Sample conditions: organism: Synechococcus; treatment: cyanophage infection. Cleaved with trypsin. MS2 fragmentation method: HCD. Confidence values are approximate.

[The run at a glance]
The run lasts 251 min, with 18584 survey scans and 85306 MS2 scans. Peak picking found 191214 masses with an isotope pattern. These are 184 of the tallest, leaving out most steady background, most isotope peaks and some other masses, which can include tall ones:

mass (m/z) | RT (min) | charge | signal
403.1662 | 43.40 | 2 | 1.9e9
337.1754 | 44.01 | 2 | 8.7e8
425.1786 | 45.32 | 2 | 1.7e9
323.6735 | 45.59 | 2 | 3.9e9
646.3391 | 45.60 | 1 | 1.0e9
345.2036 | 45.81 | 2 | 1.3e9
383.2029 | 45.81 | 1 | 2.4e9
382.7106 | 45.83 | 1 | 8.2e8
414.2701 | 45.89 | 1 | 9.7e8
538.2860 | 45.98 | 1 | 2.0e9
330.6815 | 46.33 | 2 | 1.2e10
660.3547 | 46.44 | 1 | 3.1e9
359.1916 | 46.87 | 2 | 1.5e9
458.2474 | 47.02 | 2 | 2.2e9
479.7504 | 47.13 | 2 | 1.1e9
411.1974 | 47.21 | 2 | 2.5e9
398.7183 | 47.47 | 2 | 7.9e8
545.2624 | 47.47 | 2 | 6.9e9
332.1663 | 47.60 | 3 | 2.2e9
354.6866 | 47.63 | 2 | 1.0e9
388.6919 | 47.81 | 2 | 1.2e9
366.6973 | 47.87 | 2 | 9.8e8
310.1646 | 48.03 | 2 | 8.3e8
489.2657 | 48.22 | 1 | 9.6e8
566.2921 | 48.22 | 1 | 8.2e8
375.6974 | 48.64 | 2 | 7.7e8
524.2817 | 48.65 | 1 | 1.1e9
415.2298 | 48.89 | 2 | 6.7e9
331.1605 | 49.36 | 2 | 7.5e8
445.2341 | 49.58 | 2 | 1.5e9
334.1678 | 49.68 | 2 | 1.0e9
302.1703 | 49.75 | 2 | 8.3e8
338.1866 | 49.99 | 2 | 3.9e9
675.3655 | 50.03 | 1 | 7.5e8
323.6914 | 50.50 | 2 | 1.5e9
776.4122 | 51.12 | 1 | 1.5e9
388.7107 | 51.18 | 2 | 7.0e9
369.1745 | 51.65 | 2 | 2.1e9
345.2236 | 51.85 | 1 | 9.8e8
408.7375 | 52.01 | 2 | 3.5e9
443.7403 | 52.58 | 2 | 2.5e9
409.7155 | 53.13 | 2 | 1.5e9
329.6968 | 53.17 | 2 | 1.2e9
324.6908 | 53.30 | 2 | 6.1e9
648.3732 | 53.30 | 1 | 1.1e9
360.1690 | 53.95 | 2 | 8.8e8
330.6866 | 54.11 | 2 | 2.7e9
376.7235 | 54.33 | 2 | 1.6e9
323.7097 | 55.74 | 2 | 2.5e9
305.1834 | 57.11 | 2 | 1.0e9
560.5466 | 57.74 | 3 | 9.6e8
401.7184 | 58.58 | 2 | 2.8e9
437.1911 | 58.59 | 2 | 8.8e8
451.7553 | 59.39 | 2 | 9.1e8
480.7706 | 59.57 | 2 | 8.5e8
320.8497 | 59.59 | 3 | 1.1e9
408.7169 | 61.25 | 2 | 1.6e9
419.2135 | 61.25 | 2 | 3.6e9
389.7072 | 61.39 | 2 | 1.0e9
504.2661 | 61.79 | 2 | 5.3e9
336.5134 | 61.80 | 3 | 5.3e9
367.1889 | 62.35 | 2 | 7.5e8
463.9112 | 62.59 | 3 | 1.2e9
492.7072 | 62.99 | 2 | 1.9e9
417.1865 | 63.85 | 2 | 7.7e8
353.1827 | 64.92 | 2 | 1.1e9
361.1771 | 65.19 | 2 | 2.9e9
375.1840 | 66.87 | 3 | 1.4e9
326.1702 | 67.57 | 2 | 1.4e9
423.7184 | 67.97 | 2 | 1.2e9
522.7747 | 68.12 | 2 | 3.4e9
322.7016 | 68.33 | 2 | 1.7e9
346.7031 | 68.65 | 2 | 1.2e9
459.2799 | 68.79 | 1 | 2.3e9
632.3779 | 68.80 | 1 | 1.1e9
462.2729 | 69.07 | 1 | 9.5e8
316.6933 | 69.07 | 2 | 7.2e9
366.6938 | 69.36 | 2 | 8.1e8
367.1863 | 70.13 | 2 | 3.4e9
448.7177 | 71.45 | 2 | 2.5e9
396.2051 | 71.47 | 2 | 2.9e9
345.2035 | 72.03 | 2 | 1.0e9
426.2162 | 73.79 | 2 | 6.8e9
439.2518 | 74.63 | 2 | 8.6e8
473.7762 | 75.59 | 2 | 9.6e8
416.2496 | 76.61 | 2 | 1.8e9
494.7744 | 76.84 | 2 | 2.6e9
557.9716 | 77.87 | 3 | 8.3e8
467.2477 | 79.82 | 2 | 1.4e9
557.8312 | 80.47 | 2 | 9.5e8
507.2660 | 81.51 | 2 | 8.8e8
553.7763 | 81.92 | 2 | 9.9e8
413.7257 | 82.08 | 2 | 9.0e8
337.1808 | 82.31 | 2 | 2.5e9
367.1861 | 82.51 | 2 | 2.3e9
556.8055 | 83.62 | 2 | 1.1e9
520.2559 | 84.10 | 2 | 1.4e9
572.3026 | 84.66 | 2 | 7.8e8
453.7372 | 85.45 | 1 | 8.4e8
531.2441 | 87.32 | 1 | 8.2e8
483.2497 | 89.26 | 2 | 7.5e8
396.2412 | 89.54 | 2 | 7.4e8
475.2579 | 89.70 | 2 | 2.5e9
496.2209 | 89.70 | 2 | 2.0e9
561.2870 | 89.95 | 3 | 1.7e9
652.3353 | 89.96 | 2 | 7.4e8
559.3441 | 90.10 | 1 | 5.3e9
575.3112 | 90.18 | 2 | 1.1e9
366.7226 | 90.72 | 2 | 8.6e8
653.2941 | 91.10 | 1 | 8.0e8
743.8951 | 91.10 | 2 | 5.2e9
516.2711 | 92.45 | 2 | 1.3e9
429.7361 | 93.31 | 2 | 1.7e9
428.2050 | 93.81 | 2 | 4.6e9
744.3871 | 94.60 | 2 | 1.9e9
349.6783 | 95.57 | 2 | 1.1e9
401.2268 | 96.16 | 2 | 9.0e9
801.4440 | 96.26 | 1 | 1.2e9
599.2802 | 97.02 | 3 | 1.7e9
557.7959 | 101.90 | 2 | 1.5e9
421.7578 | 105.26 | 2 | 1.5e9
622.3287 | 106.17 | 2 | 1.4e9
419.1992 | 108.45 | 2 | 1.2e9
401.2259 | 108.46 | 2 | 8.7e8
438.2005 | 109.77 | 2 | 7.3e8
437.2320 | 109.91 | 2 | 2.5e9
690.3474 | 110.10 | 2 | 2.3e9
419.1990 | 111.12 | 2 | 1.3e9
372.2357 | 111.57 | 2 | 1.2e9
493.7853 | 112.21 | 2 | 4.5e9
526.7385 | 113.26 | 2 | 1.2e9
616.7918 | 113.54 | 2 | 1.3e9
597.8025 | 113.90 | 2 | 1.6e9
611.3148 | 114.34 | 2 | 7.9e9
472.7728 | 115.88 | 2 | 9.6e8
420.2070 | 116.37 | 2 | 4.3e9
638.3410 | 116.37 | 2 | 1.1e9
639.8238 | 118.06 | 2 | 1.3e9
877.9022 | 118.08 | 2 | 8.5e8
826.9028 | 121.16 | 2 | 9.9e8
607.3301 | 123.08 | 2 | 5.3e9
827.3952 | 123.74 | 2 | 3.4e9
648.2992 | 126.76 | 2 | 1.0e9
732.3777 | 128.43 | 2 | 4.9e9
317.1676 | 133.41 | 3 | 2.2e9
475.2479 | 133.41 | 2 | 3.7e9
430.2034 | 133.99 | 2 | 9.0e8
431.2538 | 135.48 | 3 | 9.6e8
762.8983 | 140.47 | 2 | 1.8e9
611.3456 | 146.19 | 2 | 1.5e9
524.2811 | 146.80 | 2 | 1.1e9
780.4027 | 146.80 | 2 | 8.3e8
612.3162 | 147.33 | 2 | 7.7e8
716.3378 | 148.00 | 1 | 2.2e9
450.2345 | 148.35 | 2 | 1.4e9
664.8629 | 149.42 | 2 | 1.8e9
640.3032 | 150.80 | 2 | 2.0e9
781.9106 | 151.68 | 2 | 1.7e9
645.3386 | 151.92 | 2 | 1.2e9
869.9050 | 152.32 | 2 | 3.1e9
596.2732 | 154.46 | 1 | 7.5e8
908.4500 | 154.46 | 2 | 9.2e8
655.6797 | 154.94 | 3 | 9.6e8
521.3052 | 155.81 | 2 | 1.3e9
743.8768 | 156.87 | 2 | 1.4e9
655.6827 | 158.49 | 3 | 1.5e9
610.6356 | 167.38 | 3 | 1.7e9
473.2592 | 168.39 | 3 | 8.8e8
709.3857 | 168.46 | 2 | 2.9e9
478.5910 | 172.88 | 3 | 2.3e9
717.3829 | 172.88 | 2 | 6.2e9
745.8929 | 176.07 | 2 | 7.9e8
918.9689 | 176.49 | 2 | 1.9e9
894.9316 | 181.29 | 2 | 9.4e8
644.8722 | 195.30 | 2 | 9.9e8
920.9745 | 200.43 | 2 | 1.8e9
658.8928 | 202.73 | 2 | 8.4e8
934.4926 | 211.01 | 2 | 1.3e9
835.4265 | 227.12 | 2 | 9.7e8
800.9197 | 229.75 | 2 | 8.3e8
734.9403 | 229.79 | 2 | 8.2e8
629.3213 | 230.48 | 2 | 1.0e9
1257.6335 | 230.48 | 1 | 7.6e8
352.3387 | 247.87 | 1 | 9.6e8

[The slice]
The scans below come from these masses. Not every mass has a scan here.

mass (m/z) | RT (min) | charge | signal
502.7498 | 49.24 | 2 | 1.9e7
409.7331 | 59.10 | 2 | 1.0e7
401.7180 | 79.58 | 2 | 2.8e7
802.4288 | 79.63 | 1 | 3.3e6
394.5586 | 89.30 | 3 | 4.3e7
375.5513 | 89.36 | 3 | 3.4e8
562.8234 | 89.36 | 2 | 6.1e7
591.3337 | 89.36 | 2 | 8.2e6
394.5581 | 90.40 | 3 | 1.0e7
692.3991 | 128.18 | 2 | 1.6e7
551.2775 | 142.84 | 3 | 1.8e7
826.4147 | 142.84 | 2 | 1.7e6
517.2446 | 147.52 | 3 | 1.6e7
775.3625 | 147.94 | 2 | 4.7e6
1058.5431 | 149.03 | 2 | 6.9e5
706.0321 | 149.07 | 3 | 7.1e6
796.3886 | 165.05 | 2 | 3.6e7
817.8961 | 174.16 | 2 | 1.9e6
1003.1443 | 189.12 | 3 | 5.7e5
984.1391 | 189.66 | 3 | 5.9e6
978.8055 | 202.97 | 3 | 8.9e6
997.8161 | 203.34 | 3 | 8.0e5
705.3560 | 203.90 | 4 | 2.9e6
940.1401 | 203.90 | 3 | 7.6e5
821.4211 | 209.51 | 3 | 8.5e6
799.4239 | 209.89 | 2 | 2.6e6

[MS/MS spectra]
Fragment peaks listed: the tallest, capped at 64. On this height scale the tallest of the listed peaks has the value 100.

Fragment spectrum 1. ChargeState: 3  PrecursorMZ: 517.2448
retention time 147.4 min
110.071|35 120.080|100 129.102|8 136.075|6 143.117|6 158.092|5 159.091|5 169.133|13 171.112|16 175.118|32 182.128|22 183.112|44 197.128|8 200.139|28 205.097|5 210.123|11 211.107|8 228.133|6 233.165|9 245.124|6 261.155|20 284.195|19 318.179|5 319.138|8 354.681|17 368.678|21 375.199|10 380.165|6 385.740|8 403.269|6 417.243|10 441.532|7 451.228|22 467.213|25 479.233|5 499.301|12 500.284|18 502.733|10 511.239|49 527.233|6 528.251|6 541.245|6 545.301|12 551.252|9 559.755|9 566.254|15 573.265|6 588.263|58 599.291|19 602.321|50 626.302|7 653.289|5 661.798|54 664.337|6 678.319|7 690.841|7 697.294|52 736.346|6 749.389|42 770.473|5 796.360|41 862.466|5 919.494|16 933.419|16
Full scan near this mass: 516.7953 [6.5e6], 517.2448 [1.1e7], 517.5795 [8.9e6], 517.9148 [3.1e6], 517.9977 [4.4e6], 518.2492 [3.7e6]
Proposed sequence: QVFGNAHVMN[Deamidated]FER
Posterior probability: 99%
What each peak is: 110.071 -> imm H, 120.080 -> imm F, 158.092 -> y1-NH3, 175.118 -> y1, 200.139 -> a2, 205.097 -> internal-FG, 210.123 -> b2-H2O, 211.107 -> b2-NH3, 228.133 -> b2, 319.138 -> internal-FGN, 368.678 -> b7-H2O^2, 375.199 -> b3, 380.165 -> internal-GNAH, 441.532 -> y11^3, 451.228 -> y3, 467.213 -> y7^2, 502.733 -> y8^2, 511.239 -> parent-H2O^3, 528.251 -> b5-H2O, 541.245 -> b10-H2O^2, 559.755 -> y9^2, 566.254 -> y4, 588.263 -> y10^2, 599.291 -> b6-H2O, 653.289 -> y11-NH3^2, 661.798 -> y11^2, 697.294 -> y5, 736.346 -> b7-H2O, 796.360 -> y6, 933.419 -> y7

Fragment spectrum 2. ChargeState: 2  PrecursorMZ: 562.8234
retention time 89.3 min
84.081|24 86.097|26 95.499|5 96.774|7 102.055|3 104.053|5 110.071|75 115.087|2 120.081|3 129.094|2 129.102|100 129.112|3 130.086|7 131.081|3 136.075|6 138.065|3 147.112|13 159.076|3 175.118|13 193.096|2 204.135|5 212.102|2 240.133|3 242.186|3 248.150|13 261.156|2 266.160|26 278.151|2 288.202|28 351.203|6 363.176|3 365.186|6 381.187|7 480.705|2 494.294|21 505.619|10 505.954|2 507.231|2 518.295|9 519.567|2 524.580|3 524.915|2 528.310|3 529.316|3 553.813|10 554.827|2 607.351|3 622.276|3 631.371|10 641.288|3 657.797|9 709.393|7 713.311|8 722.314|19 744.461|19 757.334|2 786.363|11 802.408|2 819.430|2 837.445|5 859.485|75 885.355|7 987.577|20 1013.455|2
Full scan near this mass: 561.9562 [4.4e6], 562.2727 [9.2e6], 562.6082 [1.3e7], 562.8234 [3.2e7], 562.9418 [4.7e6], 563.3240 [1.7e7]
Proposed sequence: HKDLITEIR
Posterior probability: 99%
What each peak is: 84.081 -> imm K-NH3, 86.097 -> imm L/I, 102.055 -> imm E, 110.071 -> imm H, 129.112 -> imm R, 175.118 -> y1, 248.150 -> b2-H2O, 266.160 -> b2, 288.202 -> y2, 363.176 -> b3-H2O, 381.187 -> b3, 494.294 -> y8^2, 518.295 -> y4, 553.813 -> parent-H2O^2, 607.351 -> b5, 631.371 -> y5, 744.461 -> y6, 819.430 -> b7-H2O, 837.445 -> b7, 859.485 -> y7, 987.577 -> y8

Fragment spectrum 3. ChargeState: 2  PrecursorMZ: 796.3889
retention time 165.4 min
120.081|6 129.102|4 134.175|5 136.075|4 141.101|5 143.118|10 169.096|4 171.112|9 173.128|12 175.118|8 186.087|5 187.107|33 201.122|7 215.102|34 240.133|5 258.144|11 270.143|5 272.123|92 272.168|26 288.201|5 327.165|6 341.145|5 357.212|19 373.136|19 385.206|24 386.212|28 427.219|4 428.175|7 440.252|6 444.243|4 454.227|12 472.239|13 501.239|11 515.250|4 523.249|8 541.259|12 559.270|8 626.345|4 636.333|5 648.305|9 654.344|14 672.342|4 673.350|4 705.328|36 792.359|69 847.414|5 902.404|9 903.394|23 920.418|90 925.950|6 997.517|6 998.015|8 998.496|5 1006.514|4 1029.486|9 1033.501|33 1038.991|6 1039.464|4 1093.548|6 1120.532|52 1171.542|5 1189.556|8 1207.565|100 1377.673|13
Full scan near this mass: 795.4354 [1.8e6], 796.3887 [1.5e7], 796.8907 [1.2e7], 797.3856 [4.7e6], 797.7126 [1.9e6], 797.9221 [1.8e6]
Proposed sequence: E[Methyl]AGLSSIQSGFDNPR
Posterior probability: 85%
What each peak is: 120.081 -> imm F, 143.118 -> internal-GL-CO, 171.112 -> internal-GL, 173.128 -> internal-LS-CO, 175.118 -> y1, 187.107 -> a2, 201.122 -> internal-LS, 215.102 -> b2, 240.133 -> internal-GLS-H2O, 258.144 -> internal-GLS, 272.123 -> b3, 272.168 -> y2, 357.212 -> a4, 385.206 -> b4, 386.212 -> y3, 444.243 -> a5, 454.227 -> b5-H2O, 472.239 -> b5, 501.239 -> y4, 541.259 -> b6-H2O, 559.270 -> b6, 648.305 -> y5, 654.344 -> b7-H2O, 705.328 -> y6, 792.359 -> y7, 902.404 -> y8-H2O, 903.394 -> y8-NH3, 920.418 -> y8, 1033.501 -> y9, 1120.532 -> y10, 1207.565 -> y11, 1377.673 -> y13

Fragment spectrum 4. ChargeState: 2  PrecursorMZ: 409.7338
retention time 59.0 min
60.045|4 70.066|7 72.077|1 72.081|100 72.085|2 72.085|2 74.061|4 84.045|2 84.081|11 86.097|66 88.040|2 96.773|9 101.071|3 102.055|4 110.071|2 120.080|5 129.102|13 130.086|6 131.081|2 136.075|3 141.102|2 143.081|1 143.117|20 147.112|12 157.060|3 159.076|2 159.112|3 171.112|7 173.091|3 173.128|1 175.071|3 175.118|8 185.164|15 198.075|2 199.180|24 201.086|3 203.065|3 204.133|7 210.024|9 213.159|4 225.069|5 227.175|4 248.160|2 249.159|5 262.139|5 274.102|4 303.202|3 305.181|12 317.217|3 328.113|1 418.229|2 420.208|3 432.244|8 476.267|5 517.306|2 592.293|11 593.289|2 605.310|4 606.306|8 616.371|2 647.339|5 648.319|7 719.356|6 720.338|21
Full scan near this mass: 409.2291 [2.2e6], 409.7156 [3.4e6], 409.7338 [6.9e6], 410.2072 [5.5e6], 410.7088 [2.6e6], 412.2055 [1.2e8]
Proposed sequence: unassigned

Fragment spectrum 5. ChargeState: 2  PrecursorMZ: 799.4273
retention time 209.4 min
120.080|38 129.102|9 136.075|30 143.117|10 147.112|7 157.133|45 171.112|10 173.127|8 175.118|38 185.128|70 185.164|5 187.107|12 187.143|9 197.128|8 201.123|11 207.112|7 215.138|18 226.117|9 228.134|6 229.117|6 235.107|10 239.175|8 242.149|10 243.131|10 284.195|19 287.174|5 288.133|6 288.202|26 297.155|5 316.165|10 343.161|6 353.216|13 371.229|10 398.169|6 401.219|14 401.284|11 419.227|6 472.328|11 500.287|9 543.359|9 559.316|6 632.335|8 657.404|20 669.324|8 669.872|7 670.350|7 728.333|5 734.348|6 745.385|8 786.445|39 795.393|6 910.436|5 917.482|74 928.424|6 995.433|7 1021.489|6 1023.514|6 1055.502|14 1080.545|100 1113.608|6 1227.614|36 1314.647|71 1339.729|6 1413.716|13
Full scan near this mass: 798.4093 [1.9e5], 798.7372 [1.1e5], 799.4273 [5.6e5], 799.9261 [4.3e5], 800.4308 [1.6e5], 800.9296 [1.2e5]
Proposed sequence: ALVSFYMENAAIIR
Posterior probability: 90%
What each peak is: 120.080 -> imm F, 136.075 -> imm Y, 157.133 -> a2, 175.118 -> y1, 185.128 -> b2, 187.107 -> internal-VS, 207.112 -> internal-SF-CO, 235.107 -> internal-SF, 284.195 -> b3, 288.202 -> y2, 353.216 -> b4-H2O, 371.229 -> b4, 398.169 -> internal-SFY, 401.284 -> y3, 472.328 -> y4, 500.287 -> b5-H2O, 543.359 -> y5, 657.404 -> y6, 786.445 -> y7, 917.482 -> y8, 1080.545 -> y9, 1227.614 -> y10, 1314.647 -> y11, 1413.716 -> y12

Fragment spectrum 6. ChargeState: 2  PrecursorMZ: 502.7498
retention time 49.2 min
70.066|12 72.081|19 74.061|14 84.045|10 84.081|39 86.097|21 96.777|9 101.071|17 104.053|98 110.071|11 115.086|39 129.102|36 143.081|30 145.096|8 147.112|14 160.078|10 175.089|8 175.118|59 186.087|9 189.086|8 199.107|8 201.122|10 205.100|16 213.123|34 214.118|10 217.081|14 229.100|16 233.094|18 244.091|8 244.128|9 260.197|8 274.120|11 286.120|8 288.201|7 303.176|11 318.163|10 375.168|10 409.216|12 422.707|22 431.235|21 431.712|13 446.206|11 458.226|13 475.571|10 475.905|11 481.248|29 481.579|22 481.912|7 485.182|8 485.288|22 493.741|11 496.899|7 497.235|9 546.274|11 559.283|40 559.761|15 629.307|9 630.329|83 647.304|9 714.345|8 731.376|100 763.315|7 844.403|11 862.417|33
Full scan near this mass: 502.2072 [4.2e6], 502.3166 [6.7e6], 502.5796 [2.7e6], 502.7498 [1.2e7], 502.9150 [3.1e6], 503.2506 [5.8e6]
Proposed sequence: AAMTAQQQR
Posterior probability: 99%
What each peak is: 74.061 -> imm T, 84.045 -> imm Q-NH3, 101.071 -> imm Q, 104.053 -> imm M, 115.086 -> a2, 143.081 -> b2, 175.118 -> y1, 205.100 -> internal-MT-CO, 233.094 -> internal-MT, 274.120 -> b3, 303.176 -> y2, 375.168 -> b4, 422.707 -> y7-H2O^2, 431.235 -> y3, 431.712 -> y7^2, 446.206 -> b5, 458.226 -> y8-H2O^2, 493.741 -> parent-H2O^2, 630.329 -> y5, 714.345 -> y6-NH3, 731.376 -> y6, 844.403 -> y7-H2O, 862.417 -> y7

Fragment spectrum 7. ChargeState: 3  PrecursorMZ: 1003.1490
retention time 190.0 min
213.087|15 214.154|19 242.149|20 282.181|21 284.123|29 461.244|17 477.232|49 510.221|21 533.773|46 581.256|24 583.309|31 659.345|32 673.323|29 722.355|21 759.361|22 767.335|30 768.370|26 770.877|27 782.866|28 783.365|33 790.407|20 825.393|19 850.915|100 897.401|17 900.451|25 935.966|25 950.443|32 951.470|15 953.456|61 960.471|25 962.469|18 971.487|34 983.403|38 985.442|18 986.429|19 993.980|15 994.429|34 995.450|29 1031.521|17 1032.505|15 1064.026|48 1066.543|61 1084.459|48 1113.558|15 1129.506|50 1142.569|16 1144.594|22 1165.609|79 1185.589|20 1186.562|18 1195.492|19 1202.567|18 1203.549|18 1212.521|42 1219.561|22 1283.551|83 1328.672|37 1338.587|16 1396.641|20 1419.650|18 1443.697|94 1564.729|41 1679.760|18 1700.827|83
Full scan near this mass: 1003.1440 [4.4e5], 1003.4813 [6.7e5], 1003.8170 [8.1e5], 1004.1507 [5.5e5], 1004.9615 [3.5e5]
Proposed sequence: ALGGH[Carbamidomethyl]FQGQLVYDPAIAQTSEWADM[Oxidation]TK
Posterior probability: 40%
Other contenders: [Carbamidomethyl]-ALGGHFQGQLVYDPAIAQTSEWADM[Oxidation]TK (10%)
Localization is not certain.
What each peak is, assuming the first: 213.087 -> internal-DP, 214.154 -> a3, 242.149 -> b3, 282.181 -> internal-PAI, 284.123 -> internal-DPA, 477.232 -> b9^2, 510.221 -> y4, 533.773 -> b10^2, 581.256 -> y5, 583.309 -> b11^2, 722.355 -> b13^2, 767.335 -> y6, 768.370 -> b7, 770.877 -> b14^2, 782.866 -> y14^2, 783.365 -> y14^2 isotope, 825.393 -> b8, 953.456 -> b9, 983.403 -> y8, 1066.543 -> b10, 1084.459 -> y9, 1165.609 -> b11, 1195.492 -> y10-NH3, 1212.521 -> y10, 1219.561 -> y11-CH4SO, 1283.551 -> y11, 1328.672 -> b12, 1396.641 -> y12, 1443.697 -> b13, 1564.729 -> y14, 1679.760 -> y15

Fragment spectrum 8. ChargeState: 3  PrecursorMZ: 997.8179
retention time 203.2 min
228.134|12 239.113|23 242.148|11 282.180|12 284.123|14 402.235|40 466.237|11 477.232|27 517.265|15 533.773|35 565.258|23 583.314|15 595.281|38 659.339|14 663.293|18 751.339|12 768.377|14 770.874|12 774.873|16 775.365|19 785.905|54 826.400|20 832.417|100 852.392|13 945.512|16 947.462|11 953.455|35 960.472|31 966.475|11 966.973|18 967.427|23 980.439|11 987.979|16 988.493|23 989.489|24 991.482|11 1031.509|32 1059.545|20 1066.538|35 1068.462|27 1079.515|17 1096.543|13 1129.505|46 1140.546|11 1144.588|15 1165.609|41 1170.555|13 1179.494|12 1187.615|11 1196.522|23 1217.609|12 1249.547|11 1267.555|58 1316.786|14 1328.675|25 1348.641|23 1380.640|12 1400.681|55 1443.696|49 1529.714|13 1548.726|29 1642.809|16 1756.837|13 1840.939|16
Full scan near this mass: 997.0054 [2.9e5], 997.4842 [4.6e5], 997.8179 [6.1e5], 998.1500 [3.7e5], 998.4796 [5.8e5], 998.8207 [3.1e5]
Proposed sequence: ALGGH[Carbamidomethyl]FQGQLVYDPAIAQTSEWADMTK
Posterior probability: 45%
Other contenders: [Carbamidomethyl]-ALGGHFQGQLVYDPAIAQTSEWADMTK (15%)
Localization is not certain.
What each peak is, assuming the first: 228.134 -> internal-LGG, 242.148 -> b3, 282.180 -> internal-PAI, 284.123 -> internal-DPA, 477.232 -> b9^2, 533.773 -> b10^2, 565.258 -> y5, 583.314 -> b11^2, 751.339 -> y6, 768.377 -> b7, 770.874 -> b14^2, 774.873 -> y14^2, 953.455 -> b9, 1066.538 -> b10, 1068.462 -> y9, 1165.609 -> b11, 1179.494 -> y10-NH3, 1196.522 -> y10, 1249.547 -> y11-H2O, 1267.555 -> y11, 1328.675 -> b12, 1380.640 -> y12, 1443.696 -> b13, 1548.726 -> y14

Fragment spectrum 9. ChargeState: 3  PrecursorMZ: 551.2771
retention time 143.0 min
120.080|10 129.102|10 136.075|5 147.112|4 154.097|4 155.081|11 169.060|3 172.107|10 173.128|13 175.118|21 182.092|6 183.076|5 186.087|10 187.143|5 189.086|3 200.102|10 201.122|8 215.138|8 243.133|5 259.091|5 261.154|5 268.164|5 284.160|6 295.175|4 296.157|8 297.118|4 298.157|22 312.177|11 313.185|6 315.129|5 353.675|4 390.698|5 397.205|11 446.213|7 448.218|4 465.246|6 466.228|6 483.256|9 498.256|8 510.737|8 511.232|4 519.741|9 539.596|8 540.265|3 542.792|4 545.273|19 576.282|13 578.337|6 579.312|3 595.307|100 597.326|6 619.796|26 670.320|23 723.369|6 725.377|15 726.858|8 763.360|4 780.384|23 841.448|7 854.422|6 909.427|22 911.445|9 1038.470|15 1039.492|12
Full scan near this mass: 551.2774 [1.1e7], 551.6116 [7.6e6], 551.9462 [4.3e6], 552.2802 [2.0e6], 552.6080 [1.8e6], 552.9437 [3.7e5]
Proposed sequence: QALTSLEEGQPWHR
Posterior probability: 99%
What each peak is: 172.107 -> a2, 173.128 -> internal-SL-CO, 175.118 -> y1, 182.092 -> b2-H2O, 183.076 -> b2-NH3, 186.087 -> internal-GQ, 187.143 -> internal-LT-CO, 189.086 -> internal-TS, 200.102 -> b2, 201.122 -> internal-SL, 215.138 -> internal-LT, 243.133 -> internal-LE, 259.091 -> internal-EE, 295.175 -> b3-H2O, 296.157 -> b3-NH3, 297.118 -> internal-EGQ-H2O, 298.157 -> y4^2, 312.177 -> y2, 313.185 -> b3, 315.129 -> internal-EGQ, 353.675 -> y5-NH3^2, 390.698 -> y6^2, 397.205 -> b4-NH3, 446.213 -> y7-H2O^2, 483.256 -> b5-H2O, 498.256 -> y3, 510.737 -> y8-H2O^2, 511.232 -> y8-NH3^2, 519.741 -> y8^2, 545.273 -> parent-H2O^3, 576.282 -> y9^2, 595.307 -> y4, 597.326 -> b6-NH3, 619.796 -> y10^2, 670.320 -> y11^2, 723.369 -> y5, 725.377 -> b7-H2O, 726.858 -> y12^2, 763.360 -> y6-NH3, 780.384 -> y6, 854.422 -> b8-H2O, 909.427 -> y7, 911.445 -> b9-H2O, 1038.470 -> y8, 1039.492 -> b10-H2O

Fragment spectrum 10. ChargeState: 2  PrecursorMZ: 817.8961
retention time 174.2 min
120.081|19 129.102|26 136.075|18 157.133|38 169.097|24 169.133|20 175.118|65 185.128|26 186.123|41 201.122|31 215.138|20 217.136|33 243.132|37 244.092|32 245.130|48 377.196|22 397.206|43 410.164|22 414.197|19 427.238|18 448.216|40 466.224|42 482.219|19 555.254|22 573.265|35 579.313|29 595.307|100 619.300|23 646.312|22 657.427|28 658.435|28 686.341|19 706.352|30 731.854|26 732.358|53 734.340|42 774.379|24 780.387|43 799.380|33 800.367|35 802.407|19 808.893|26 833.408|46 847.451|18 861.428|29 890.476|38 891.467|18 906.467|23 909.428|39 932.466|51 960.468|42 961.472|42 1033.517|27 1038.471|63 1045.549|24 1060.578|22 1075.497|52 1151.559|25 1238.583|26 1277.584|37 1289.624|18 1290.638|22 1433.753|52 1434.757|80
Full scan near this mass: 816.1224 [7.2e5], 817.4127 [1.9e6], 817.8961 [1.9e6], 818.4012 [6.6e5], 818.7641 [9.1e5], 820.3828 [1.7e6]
Compared with scan 9, the neutral mass is about 17.03 Da lighter. Recurring here: scan 9's y1, y4, y6, y7 and y8.
Proposed sequence: [Gln->pyro-Glu]-QALTSLEEGQPWHR
Posterior probability: 99%
What each peak is: 175.118 -> y1, 397.206 -> b4, 466.224 -> b5-H2O, 579.313 -> b6-H2O, 595.307 -> y4, 780.387 -> y6, 808.893 -> parent-H2O^2, 909.428 -> y7, 1038.471 -> y8, 1151.559 -> y9, 1238.583 -> y10

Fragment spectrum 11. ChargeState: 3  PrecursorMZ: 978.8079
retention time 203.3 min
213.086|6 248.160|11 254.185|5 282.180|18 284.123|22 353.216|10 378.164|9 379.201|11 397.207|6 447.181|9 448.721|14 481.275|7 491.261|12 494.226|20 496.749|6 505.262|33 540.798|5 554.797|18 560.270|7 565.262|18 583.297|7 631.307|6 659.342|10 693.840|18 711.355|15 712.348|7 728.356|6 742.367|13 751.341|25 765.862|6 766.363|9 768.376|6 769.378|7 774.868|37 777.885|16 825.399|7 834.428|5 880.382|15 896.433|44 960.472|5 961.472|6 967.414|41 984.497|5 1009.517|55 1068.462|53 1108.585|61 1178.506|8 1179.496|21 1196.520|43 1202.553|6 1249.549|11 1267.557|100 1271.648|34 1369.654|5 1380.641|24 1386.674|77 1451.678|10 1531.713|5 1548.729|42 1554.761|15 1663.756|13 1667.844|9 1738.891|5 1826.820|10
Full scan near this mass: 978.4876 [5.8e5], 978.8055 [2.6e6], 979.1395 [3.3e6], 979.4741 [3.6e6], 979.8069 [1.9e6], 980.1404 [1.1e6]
Proposed sequence: ALGGHFQGQLVYDPAIAQTSEWADMTK
Posterior probability: 99%
What each peak is: 213.086 -> internal-DP, 248.160 -> y2, 282.180 -> internal-PAI, 284.123 -> internal-DPA, 353.216 -> internal-PAIA, 378.164 -> internal-VYD, 379.201 -> y3, 397.207 -> internal-DPAI, 448.721 -> b9^2, 481.275 -> internal-PAIAQ, 494.226 -> y4, 496.749 -> b10-NH3^2, 505.262 -> b10^2, 554.797 -> b11^2, 565.262 -> y5, 583.297 -> b6, 693.840 -> b13^2, 711.355 -> b7, 742.367 -> b14^2, 751.341 -> y6, 765.862 -> y14-H2O^2, 766.363 -> y14-H2O^2 isotope, 768.376 -> b8, 769.378 -> b15-NH3^2, 774.868 -> y14^2, 777.885 -> b15^2, 834.428 -> b16^2, 880.382 -> y7, 896.433 -> b9, 967.414 -> y8, 984.497 -> b19^2, 1009.517 -> b10, 1068.462 -> y9, 1108.585 -> b11, 1178.506 -> y10-H2O, 1179.496 -> y10-NH3, 1196.520 -> y10, 1249.549 -> y11-H2O, 1267.557 -> y11, 1271.648 -> b12, 1369.654 -> b13-NH3, 1380.641 -> y12, 1386.674 -> b13, 1451.678 -> y13, 1531.713 -> y14-NH3, 1548.729 -> y14, 1554.761 -> b15, 1663.756 -> y15, 1667.844 -> b16, 1738.891 -> b17, 1826.820 -> y16

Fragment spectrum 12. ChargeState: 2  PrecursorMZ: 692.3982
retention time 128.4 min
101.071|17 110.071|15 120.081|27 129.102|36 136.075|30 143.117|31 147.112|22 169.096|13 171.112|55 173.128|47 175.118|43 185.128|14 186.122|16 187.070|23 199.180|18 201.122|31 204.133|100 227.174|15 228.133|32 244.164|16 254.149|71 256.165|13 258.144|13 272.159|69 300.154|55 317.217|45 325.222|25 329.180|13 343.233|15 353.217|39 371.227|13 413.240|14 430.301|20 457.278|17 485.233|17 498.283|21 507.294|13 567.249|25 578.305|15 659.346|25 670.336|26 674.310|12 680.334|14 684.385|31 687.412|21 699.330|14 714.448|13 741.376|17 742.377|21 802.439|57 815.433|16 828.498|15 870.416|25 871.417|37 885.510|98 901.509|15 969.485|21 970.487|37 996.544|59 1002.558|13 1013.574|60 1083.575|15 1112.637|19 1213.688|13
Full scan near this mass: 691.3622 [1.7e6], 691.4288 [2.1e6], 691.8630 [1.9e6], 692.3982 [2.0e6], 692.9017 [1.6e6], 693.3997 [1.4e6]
Proposed sequence: unidentified

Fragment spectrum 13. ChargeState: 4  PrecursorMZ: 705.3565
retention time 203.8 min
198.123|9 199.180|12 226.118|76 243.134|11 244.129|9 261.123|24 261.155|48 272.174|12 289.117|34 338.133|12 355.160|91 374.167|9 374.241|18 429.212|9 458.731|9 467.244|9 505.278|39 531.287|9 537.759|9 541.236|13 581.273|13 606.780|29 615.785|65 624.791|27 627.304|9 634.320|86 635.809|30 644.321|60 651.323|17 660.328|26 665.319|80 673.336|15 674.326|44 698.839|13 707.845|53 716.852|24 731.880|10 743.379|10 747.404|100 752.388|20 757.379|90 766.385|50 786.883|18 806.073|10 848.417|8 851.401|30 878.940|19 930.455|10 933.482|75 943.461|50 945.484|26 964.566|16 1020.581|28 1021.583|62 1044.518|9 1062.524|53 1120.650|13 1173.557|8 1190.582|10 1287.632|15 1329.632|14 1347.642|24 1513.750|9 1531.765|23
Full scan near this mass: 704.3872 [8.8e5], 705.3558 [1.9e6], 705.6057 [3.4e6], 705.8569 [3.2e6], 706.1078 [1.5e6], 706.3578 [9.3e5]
Proposed sequence: AIPNTHLVMHGSSSVPQEWLEMINK
Posterior probability: 90%
What each peak is: 198.123 -> internal-PQ-CO, 226.118 -> internal-PQ, 243.134 -> internal-LE, 244.129 -> y2-NH3, 261.155 -> y2, 355.160 -> internal-PQE, 374.241 -> y3, 429.212 -> internal-EWL, 458.731 -> y7-NH3^2, 467.244 -> y7^2, 505.278 -> y4, 541.236 -> internal-PQEW, 635.809 -> y10-NH3^2, 644.321 -> y10^2, 673.336 -> b13^2, 707.845 -> b14-H2O^2, 716.852 -> b14^2, 757.379 -> b15-H2O^2, 766.385 -> b15^2, 878.940 -> b17^2, 933.482 -> y7, 943.461 -> b18^2, 1044.518 -> y8-H2O, 1062.524 -> y8, 1173.557 -> y9-NH3, 1190.582 -> y9, 1287.632 -> y10, 1513.750 -> b15-H2O, 1531.765 -> b15

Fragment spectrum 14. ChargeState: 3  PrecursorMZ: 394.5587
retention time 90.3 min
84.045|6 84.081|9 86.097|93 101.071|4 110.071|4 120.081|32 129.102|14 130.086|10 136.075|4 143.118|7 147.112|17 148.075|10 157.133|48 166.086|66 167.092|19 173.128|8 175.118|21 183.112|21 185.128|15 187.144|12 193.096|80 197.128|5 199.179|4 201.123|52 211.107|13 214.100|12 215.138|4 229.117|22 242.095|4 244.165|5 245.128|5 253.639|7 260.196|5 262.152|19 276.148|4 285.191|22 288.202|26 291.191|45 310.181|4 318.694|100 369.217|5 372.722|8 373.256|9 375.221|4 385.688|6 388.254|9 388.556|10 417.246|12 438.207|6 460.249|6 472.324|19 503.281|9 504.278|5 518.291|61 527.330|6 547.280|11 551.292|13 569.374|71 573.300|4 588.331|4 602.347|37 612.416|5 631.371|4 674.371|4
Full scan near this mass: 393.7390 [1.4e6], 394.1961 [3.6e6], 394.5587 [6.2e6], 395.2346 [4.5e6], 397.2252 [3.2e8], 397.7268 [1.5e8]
Proposed sequence: [Carbamidomethyl]-HKDLITEIR
Posterior probability: 25%
Other contenders: HK[Carbamidomethyl]DLITEIR (25%); H[Carbamidomethyl]KDLITEIR (20%)
Localization is not certain.
What each peak is, assuming the first: 84.045 -> imm E-H2O, 84.081 -> imm K-NH3, 86.097 -> imm L/I, 110.071 -> imm H, 167.092 -> a1, 175.118 -> y1, 276.148 -> b4^2, 288.202 -> y2, 388.556 -> parent-H2O^3, 417.246 -> y3, 438.207 -> b3, 504.278 -> b8^2, 518.291 -> y4, 551.292 -> b4, 631.371 -> y5

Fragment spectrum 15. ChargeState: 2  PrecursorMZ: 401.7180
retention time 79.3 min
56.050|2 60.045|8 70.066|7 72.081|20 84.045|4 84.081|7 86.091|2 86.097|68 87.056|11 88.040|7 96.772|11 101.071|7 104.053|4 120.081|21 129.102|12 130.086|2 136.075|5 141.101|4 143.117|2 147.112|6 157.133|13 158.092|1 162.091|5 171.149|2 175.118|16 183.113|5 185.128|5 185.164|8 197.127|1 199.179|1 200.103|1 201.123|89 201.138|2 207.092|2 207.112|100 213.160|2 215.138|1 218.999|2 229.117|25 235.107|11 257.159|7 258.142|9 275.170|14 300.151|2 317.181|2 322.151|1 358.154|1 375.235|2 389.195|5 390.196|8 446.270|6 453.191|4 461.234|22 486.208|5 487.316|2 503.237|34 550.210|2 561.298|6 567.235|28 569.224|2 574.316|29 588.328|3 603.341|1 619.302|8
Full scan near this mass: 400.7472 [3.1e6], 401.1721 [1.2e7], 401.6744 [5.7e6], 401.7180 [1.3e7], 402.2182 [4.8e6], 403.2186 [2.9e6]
Proposed sequence: DLLAN[Deamidated]QK
Posterior probability: 99%
What each peak is: 84.045 -> imm Q-NH3, 84.081 -> imm K-NH3, 86.097 -> imm L/I, 88.040 -> a1, 101.071 -> imm Q, 129.102 -> y1-H2O, 130.086 -> y1-NH3, 147.112 -> y1, 201.123 -> a2, 229.117 -> b2, 257.159 -> y2-H2O, 258.142 -> y2-NH3, 275.170 -> y2, 300.151 -> internal-LAN[Deamidated], 390.196 -> y3, 461.234 -> y4, 574.316 -> y5

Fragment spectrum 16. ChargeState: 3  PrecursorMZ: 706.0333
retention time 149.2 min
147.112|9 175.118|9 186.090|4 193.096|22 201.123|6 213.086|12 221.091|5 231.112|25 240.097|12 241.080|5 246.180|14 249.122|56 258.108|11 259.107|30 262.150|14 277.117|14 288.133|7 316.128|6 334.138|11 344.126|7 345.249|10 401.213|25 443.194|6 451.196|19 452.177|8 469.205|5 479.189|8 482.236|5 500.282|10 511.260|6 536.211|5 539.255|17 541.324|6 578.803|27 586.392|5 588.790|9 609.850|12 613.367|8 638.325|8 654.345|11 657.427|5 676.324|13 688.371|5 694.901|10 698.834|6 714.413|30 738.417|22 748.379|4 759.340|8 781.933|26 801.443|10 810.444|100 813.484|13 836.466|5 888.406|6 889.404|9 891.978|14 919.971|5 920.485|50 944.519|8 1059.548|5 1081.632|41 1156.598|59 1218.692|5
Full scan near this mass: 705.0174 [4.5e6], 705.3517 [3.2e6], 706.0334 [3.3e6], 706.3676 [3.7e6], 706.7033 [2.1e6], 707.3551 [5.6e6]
Proposed sequence: EFGYGSSGLHPAQQAAAVVVK
Posterior probability: 99%
What each peak is: 147.112 -> y1, 193.096 -> internal-GY-CO, 221.091 -> internal-GY, 246.180 -> y2, 249.122 -> a2, 259.107 -> b2-H2O, 277.117 -> b2, 316.128 -> b3-H2O, 334.138 -> b3, 345.249 -> y3, 479.189 -> b4-H2O, 536.211 -> b5-H2O, 541.324 -> y11^2, 586.392 -> y6, 609.850 -> y12^2, 657.427 -> y7, 694.901 -> y14^2, 738.417 -> y15^2, 781.933 -> y16^2, 801.443 -> y17-H2O^2, 810.444 -> y17^2, 891.978 -> y18^2, 920.485 -> y19^2, 1081.632 -> y11, 1218.692 -> y12

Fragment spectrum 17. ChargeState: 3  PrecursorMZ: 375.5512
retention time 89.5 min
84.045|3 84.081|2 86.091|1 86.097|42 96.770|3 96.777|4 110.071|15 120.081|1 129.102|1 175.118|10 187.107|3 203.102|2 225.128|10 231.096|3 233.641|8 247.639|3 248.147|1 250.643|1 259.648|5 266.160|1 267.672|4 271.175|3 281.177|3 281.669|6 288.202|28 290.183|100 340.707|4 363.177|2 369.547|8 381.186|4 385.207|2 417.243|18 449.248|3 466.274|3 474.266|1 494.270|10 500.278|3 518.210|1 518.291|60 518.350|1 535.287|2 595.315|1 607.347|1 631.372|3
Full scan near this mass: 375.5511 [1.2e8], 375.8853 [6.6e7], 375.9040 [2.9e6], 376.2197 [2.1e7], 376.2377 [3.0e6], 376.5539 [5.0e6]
Same neutral mass as scan 2, in a different charge state and at about the same time. Shared peaks include that scan's b2, b3, b5, y1, y2, y4 and y5.
Proposed sequence: HKDLITEIR
Posterior probability: 99%
What each peak is: 84.045 -> imm E-H2O, 84.081 -> imm K-NH3, 86.097 -> imm L/I, 110.071 -> imm H, 175.118 -> y1, 203.102 -> internal-TE-CO, 231.096 -> internal-TE, 247.639 -> b4^2, 248.147 -> b2-H2O, 250.643 -> y4-H2O^2, 259.648 -> y4^2, 266.160 -> b2, 271.175 -> y2-NH3, 288.202 -> y2, 363.177 -> b3-H2O, 369.547 -> parent-H2O^3, 381.186 -> b3, 417.243 -> y3, 466.274 -> a4, 494.270 -> b4, 500.278 -> y4-H2O, 518.291 -> y4, 607.347 -> b5, 631.372 -> y5

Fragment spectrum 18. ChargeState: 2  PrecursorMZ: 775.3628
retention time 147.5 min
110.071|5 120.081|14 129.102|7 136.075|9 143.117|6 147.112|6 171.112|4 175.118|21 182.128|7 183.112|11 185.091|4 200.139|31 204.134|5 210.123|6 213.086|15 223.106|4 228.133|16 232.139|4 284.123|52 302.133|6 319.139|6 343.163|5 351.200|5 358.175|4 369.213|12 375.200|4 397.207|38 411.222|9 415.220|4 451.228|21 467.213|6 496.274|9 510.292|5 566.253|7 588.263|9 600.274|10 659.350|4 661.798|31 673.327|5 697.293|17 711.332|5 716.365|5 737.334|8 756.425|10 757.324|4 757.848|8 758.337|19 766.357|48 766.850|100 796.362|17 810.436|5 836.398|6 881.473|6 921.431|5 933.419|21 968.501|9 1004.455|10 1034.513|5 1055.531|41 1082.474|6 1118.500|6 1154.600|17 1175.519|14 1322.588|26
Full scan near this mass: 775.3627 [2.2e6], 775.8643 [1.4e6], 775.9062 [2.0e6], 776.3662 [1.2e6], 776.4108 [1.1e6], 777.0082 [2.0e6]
Same neutral mass as scan 1, at another charge and at about the same time. Shared peaks include scan 1's y3, y4, y5, y6, y7, y7^2, y10^2 and y11^2.
Proposed sequence: QVFGNAHVMN[Deamidated]FER
Posterior probability: 99%
What each peak is: 110.071 -> imm H, 120.081 -> imm F, 175.118 -> y1, 200.139 -> a2, 210.123 -> b2-H2O, 228.133 -> b2, 319.139 -> internal-FGN, 358.175 -> b3-NH3, 375.200 -> b3, 451.228 -> y3, 467.213 -> y7^2, 566.253 -> y4, 588.263 -> y10^2, 600.274 -> b6-NH3, 661.798 -> y11^2, 697.293 -> y5, 711.332 -> y12^2, 737.334 -> b7-NH3, 766.357 -> parent-H2O^2, 766.850 -> parent-NH3^2, 796.362 -> y6, 836.398 -> b8-NH3, 933.419 -> y7, 1004.455 -> y8, 1082.474 -> b10-NH3, 1118.500 -> y9, 1175.519 -> y10, 1322.588 -> y11

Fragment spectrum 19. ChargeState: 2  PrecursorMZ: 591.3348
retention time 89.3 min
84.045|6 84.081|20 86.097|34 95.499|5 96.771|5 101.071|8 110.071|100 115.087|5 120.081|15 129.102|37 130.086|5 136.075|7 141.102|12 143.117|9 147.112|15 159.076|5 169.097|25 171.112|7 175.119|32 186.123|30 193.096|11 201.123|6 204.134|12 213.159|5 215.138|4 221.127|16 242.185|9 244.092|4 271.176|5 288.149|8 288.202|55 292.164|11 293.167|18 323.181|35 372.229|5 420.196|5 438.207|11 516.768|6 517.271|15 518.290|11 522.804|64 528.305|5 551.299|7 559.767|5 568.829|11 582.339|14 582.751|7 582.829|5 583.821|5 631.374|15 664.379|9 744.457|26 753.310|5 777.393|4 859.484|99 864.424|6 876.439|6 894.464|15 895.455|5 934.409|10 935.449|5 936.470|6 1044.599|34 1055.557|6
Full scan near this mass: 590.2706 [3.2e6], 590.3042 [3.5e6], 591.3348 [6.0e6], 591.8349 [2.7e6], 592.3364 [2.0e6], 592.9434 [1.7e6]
Compared with scan 2, this peptide measures about 57.02 Da heavier. Shared peaks include scan 2's y1, y2, y4, y5, y6 and y7. Moved by the same mass: that scan's b2 to 323.181, b3 to 438.207, b5 to 664.379, b7 to 894.464, y8 to 1044.599.
Proposed sequence: HK[Carbamidomethyl]DLITEIR
Posterior probability: 90%
What each peak is: 84.045 -> imm E-H2O, 86.097 -> imm L/I, 110.071 -> imm H, 175.119 -> y1, 215.138 -> internal-IT, 271.176 -> y2-NH3, 288.202 -> y2, 323.181 -> b2, 420.196 -> b3-H2O, 438.207 -> b3, 518.290 -> y4, 522.804 -> y8^2, 631.374 -> y5, 664.379 -> b5, 744.457 -> y6, 859.484 -> y7, 894.464 -> b7, 1044.599 -> y8

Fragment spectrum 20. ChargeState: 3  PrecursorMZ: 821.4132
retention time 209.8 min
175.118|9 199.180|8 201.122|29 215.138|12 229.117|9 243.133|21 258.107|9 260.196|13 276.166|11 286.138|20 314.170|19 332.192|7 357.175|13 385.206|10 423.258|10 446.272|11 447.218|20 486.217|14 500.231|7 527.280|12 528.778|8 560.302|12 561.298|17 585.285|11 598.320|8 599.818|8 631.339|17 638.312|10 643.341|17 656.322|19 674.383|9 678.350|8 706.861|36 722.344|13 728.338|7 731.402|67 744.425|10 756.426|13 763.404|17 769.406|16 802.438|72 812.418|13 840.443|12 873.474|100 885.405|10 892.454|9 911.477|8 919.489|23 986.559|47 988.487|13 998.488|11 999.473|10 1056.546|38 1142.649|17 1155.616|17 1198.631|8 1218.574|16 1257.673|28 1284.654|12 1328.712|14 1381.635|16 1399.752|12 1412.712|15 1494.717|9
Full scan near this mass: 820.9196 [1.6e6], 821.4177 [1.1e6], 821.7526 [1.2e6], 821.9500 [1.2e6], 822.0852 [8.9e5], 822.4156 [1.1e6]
Proposed sequence: unknown

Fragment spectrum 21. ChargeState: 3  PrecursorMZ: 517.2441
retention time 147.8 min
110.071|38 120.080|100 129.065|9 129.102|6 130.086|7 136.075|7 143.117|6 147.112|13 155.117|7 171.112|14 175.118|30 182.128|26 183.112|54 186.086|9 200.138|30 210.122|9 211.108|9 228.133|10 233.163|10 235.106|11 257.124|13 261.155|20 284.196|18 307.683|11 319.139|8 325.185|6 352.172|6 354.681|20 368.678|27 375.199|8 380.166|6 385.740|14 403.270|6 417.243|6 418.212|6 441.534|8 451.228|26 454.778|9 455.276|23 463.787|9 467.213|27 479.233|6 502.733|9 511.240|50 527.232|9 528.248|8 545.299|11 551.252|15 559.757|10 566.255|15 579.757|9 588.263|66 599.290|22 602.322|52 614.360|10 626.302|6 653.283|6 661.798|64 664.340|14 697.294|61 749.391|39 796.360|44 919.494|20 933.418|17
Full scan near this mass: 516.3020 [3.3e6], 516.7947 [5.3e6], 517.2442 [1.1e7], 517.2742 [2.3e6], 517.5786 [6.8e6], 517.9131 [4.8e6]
The same neutral mass as scan 18, in a different charge state and at about the same time. Shared peaks include scan 18's y3, y4, y5, y6, y7, y7^2, y10^2 and y11^2.
Proposed sequence: QVFGNAHVMN[Deamidated]FER
Posterior probability: 99%
What each peak is: 110.071 -> imm H, 120.080 -> imm F, 175.118 -> y1, 186.086 -> internal-NA, 200.138 -> a2, 210.122 -> b2-H2O, 211.108 -> b2-NH3, 228.133 -> b2, 319.139 -> internal-FGN, 368.678 -> b7-H2O^2, 375.199 -> b3, 380.166 -> internal-GNAH, 418.212 -> b8-H2O^2, 441.534 -> y11^3, 451.228 -> y3, 467.213 -> y7^2, 502.733 -> y8^2, 511.240 -> parent-H2O^3, 528.248 -> b5-H2O, 559.757 -> y9^2, 566.255 -> y4, 588.263 -> y10^2, 599.290 -> b6-H2O, 653.283 -> y11-NH3^2, 661.798 -> y11^2, 697.294 -> y5, 796.360 -> y6, 933.418 -> y7

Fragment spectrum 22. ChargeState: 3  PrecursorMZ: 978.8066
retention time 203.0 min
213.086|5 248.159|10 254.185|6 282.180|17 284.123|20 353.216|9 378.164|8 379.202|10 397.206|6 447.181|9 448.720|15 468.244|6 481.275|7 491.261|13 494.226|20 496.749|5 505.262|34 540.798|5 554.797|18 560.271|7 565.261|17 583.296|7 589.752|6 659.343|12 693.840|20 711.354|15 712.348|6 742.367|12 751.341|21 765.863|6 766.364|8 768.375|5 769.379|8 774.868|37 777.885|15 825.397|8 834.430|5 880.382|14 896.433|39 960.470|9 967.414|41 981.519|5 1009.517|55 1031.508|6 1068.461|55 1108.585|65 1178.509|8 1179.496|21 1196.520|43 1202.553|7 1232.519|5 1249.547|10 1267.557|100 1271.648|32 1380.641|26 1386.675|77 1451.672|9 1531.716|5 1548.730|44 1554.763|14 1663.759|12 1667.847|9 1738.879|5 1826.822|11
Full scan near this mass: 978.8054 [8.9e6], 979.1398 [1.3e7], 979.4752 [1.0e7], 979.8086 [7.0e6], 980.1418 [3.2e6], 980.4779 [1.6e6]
Same precursor as scan 11 and at about the same time. Recurring here: scan 11's y10, y11, y12, y13, y14, y14^2, y15 and y16.
Proposed sequence: ALGGHFQGQLVYDPAIAQTSEWADMTK
Posterior probability: 99%
What each peak is: 213.086 -> internal-DP, 248.159 -> y2, 282.180 -> internal-PAI, 284.123 -> internal-DPA, 353.216 -> internal-PAIA, 378.164 -> internal-VYD, 379.202 -> y3, 397.206 -> internal-DPAI, 448.720 -> b9^2, 481.275 -> internal-PAIAQ, 494.226 -> y4, 496.749 -> b10-NH3^2, 505.262 -> b10^2, 554.797 -> b11^2, 565.261 -> y5, 583.296 -> b6, 589.752 -> y10-H2O^2, 693.840 -> b13^2, 711.354 -> b7, 742.367 -> b14^2, 751.341 -> y6, 765.863 -> y14-H2O^2, 766.364 -> y14-H2O^2 isotope, 768.375 -> b8, 769.379 -> b15-NH3^2, 774.868 -> y14^2, 777.885 -> b15^2, 834.430 -> b16^2, 880.382 -> y7, 896.433 -> b9, 967.414 -> y8, 981.519 -> a10, 1009.517 -> b10, 1068.461 -> y9, 1108.585 -> b11, 1178.509 -> y10-H2O, 1179.496 -> y10-NH3, 1196.520 -> y10, 1249.547 -> y11-H2O, 1267.557 -> y11, 1271.648 -> b12, 1380.641 -> y12, 1386.675 -> b13, 1451.672 -> y13, 1531.716 -> y14-NH3, 1548.730 -> y14, 1554.763 -> b15, 1663.759 -> y15, 1667.847 -> b16, 1738.879 -> b17, 1826.822 -> y16

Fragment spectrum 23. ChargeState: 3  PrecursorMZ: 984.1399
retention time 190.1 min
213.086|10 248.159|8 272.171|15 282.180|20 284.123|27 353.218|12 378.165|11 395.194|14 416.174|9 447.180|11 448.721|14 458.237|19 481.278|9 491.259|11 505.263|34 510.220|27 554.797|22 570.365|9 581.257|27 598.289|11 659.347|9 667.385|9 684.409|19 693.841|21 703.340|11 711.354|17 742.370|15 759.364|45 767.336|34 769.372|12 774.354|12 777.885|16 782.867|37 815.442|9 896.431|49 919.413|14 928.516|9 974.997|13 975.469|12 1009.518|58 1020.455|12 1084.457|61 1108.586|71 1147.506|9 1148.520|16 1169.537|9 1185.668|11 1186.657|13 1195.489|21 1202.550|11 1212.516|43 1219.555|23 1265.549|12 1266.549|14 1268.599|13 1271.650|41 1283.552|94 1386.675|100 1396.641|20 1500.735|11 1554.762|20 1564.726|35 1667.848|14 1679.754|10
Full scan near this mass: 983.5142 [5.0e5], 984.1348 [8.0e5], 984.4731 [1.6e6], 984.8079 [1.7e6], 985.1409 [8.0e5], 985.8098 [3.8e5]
Against scan 11, this peptide measures about 16.00 Da heavier. Recurring here: that scan's b12, b13, b13^2, b14^2, b15, b15^2, b16 and y2. Shifted by that mass: that scan's y3 to 395.194, y4 to 510.220, y5 to 581.257, y6 to 767.336, y9 to 1084.457.
Proposed sequence: ALGGHFQGQLVYDPAIAQTSEWADM[Oxidation]TK
Posterior probability: 99%
What each peak is: 213.086 -> internal-DP, 248.159 -> y2, 282.180 -> internal-PAI, 284.123 -> internal-DPA, 353.218 -> internal-PAIA, 378.165 -> y3-NH3, 395.194 -> y3, 448.721 -> b9^2, 481.278 -> internal-PAIAQ, 505.263 -> b10^2, 510.220 -> y4, 554.797 -> b11^2, 581.257 -> y5, 693.841 -> b13^2, 703.340 -> y6-CH4SO, 711.354 -> b7, 742.370 -> b14^2, 767.336 -> y6, 769.372 -> b15-NH3^2, 774.354 -> y14-NH3^2, 777.885 -> b15^2, 782.867 -> y14^2, 896.431 -> b9, 919.413 -> y8-CH4SO, 1009.518 -> b10, 1020.455 -> y9-CH4SO, 1084.457 -> y9, 1108.586 -> b11, 1148.520 -> y10-CH4SO, 1195.489 -> y10-NH3, 1212.516 -> y10, 1219.555 -> y11-CH4SO, 1265.549 -> y11-H2O, 1266.549 -> y11-H2O isotope, 1271.650 -> b12, 1283.552 -> y11, 1386.675 -> b13, 1396.641 -> y12, 1500.735 -> y14-CH4SO, 1554.762 -> b15, 1564.726 -> y14, 1667.848 -> b16, 1679.754 -> y15

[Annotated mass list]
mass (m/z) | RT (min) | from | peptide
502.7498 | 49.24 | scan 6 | AAMTAQQQR
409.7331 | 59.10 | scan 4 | unknown
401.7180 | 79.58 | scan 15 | DLLAN[Deamidated]QK
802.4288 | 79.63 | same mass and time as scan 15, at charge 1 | DLLAN[Deamidated]QK
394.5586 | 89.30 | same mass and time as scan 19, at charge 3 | HK[Carbamidomethyl]DLITEIR
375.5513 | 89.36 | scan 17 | HKDLITEIR
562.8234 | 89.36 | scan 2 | HKDLITEIR
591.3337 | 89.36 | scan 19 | HK[Carbamidomethyl]DLITEIR
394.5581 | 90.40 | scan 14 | [Carbamidomethyl]-HKDLITEIR (only a guess)
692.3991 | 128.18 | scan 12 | unknown
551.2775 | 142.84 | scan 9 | QALTSLEEGQPWHR
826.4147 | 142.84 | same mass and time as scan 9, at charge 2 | QALTSLEEGQPWHR
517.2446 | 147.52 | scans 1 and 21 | QVFGNAHVMN[Deamidated]FER
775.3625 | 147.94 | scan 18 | QVFGNAHVMN[Deamidated]FER
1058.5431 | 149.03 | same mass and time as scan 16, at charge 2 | EFGYGSSGLHPAQQAAAVVVK
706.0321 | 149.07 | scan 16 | EFGYGSSGLHPAQQAAAVVVK
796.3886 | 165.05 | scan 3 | E[Methyl]AGLSSIQSGFDNPR
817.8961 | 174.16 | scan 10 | [Gln->pyro-Glu]-QALTSLEEGQPWHR
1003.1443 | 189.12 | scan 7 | ALGGH[Carbamidomethyl]FQGQLVYDPAIAQTSEWADM[Oxidation]TK (only a guess)
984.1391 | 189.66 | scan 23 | ALGGHFQGQLVYDPAIAQTSEWADM[Oxidation]TK
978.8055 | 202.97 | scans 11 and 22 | ALGGHFQGQLVYDPAIAQTSEWADMTK
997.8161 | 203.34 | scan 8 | ALGGH[Carbamidomethyl]FQGQLVYDPAIAQTSEWADMTK (only a guess)
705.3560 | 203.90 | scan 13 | AIPNTHLVMHGSSSVPQEWLEMINK
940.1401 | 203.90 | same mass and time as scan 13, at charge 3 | AIPNTHLVMHGSSSVPQEWLEMINK
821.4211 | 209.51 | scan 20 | unknown
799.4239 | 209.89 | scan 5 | ALVSFYMENAAIIR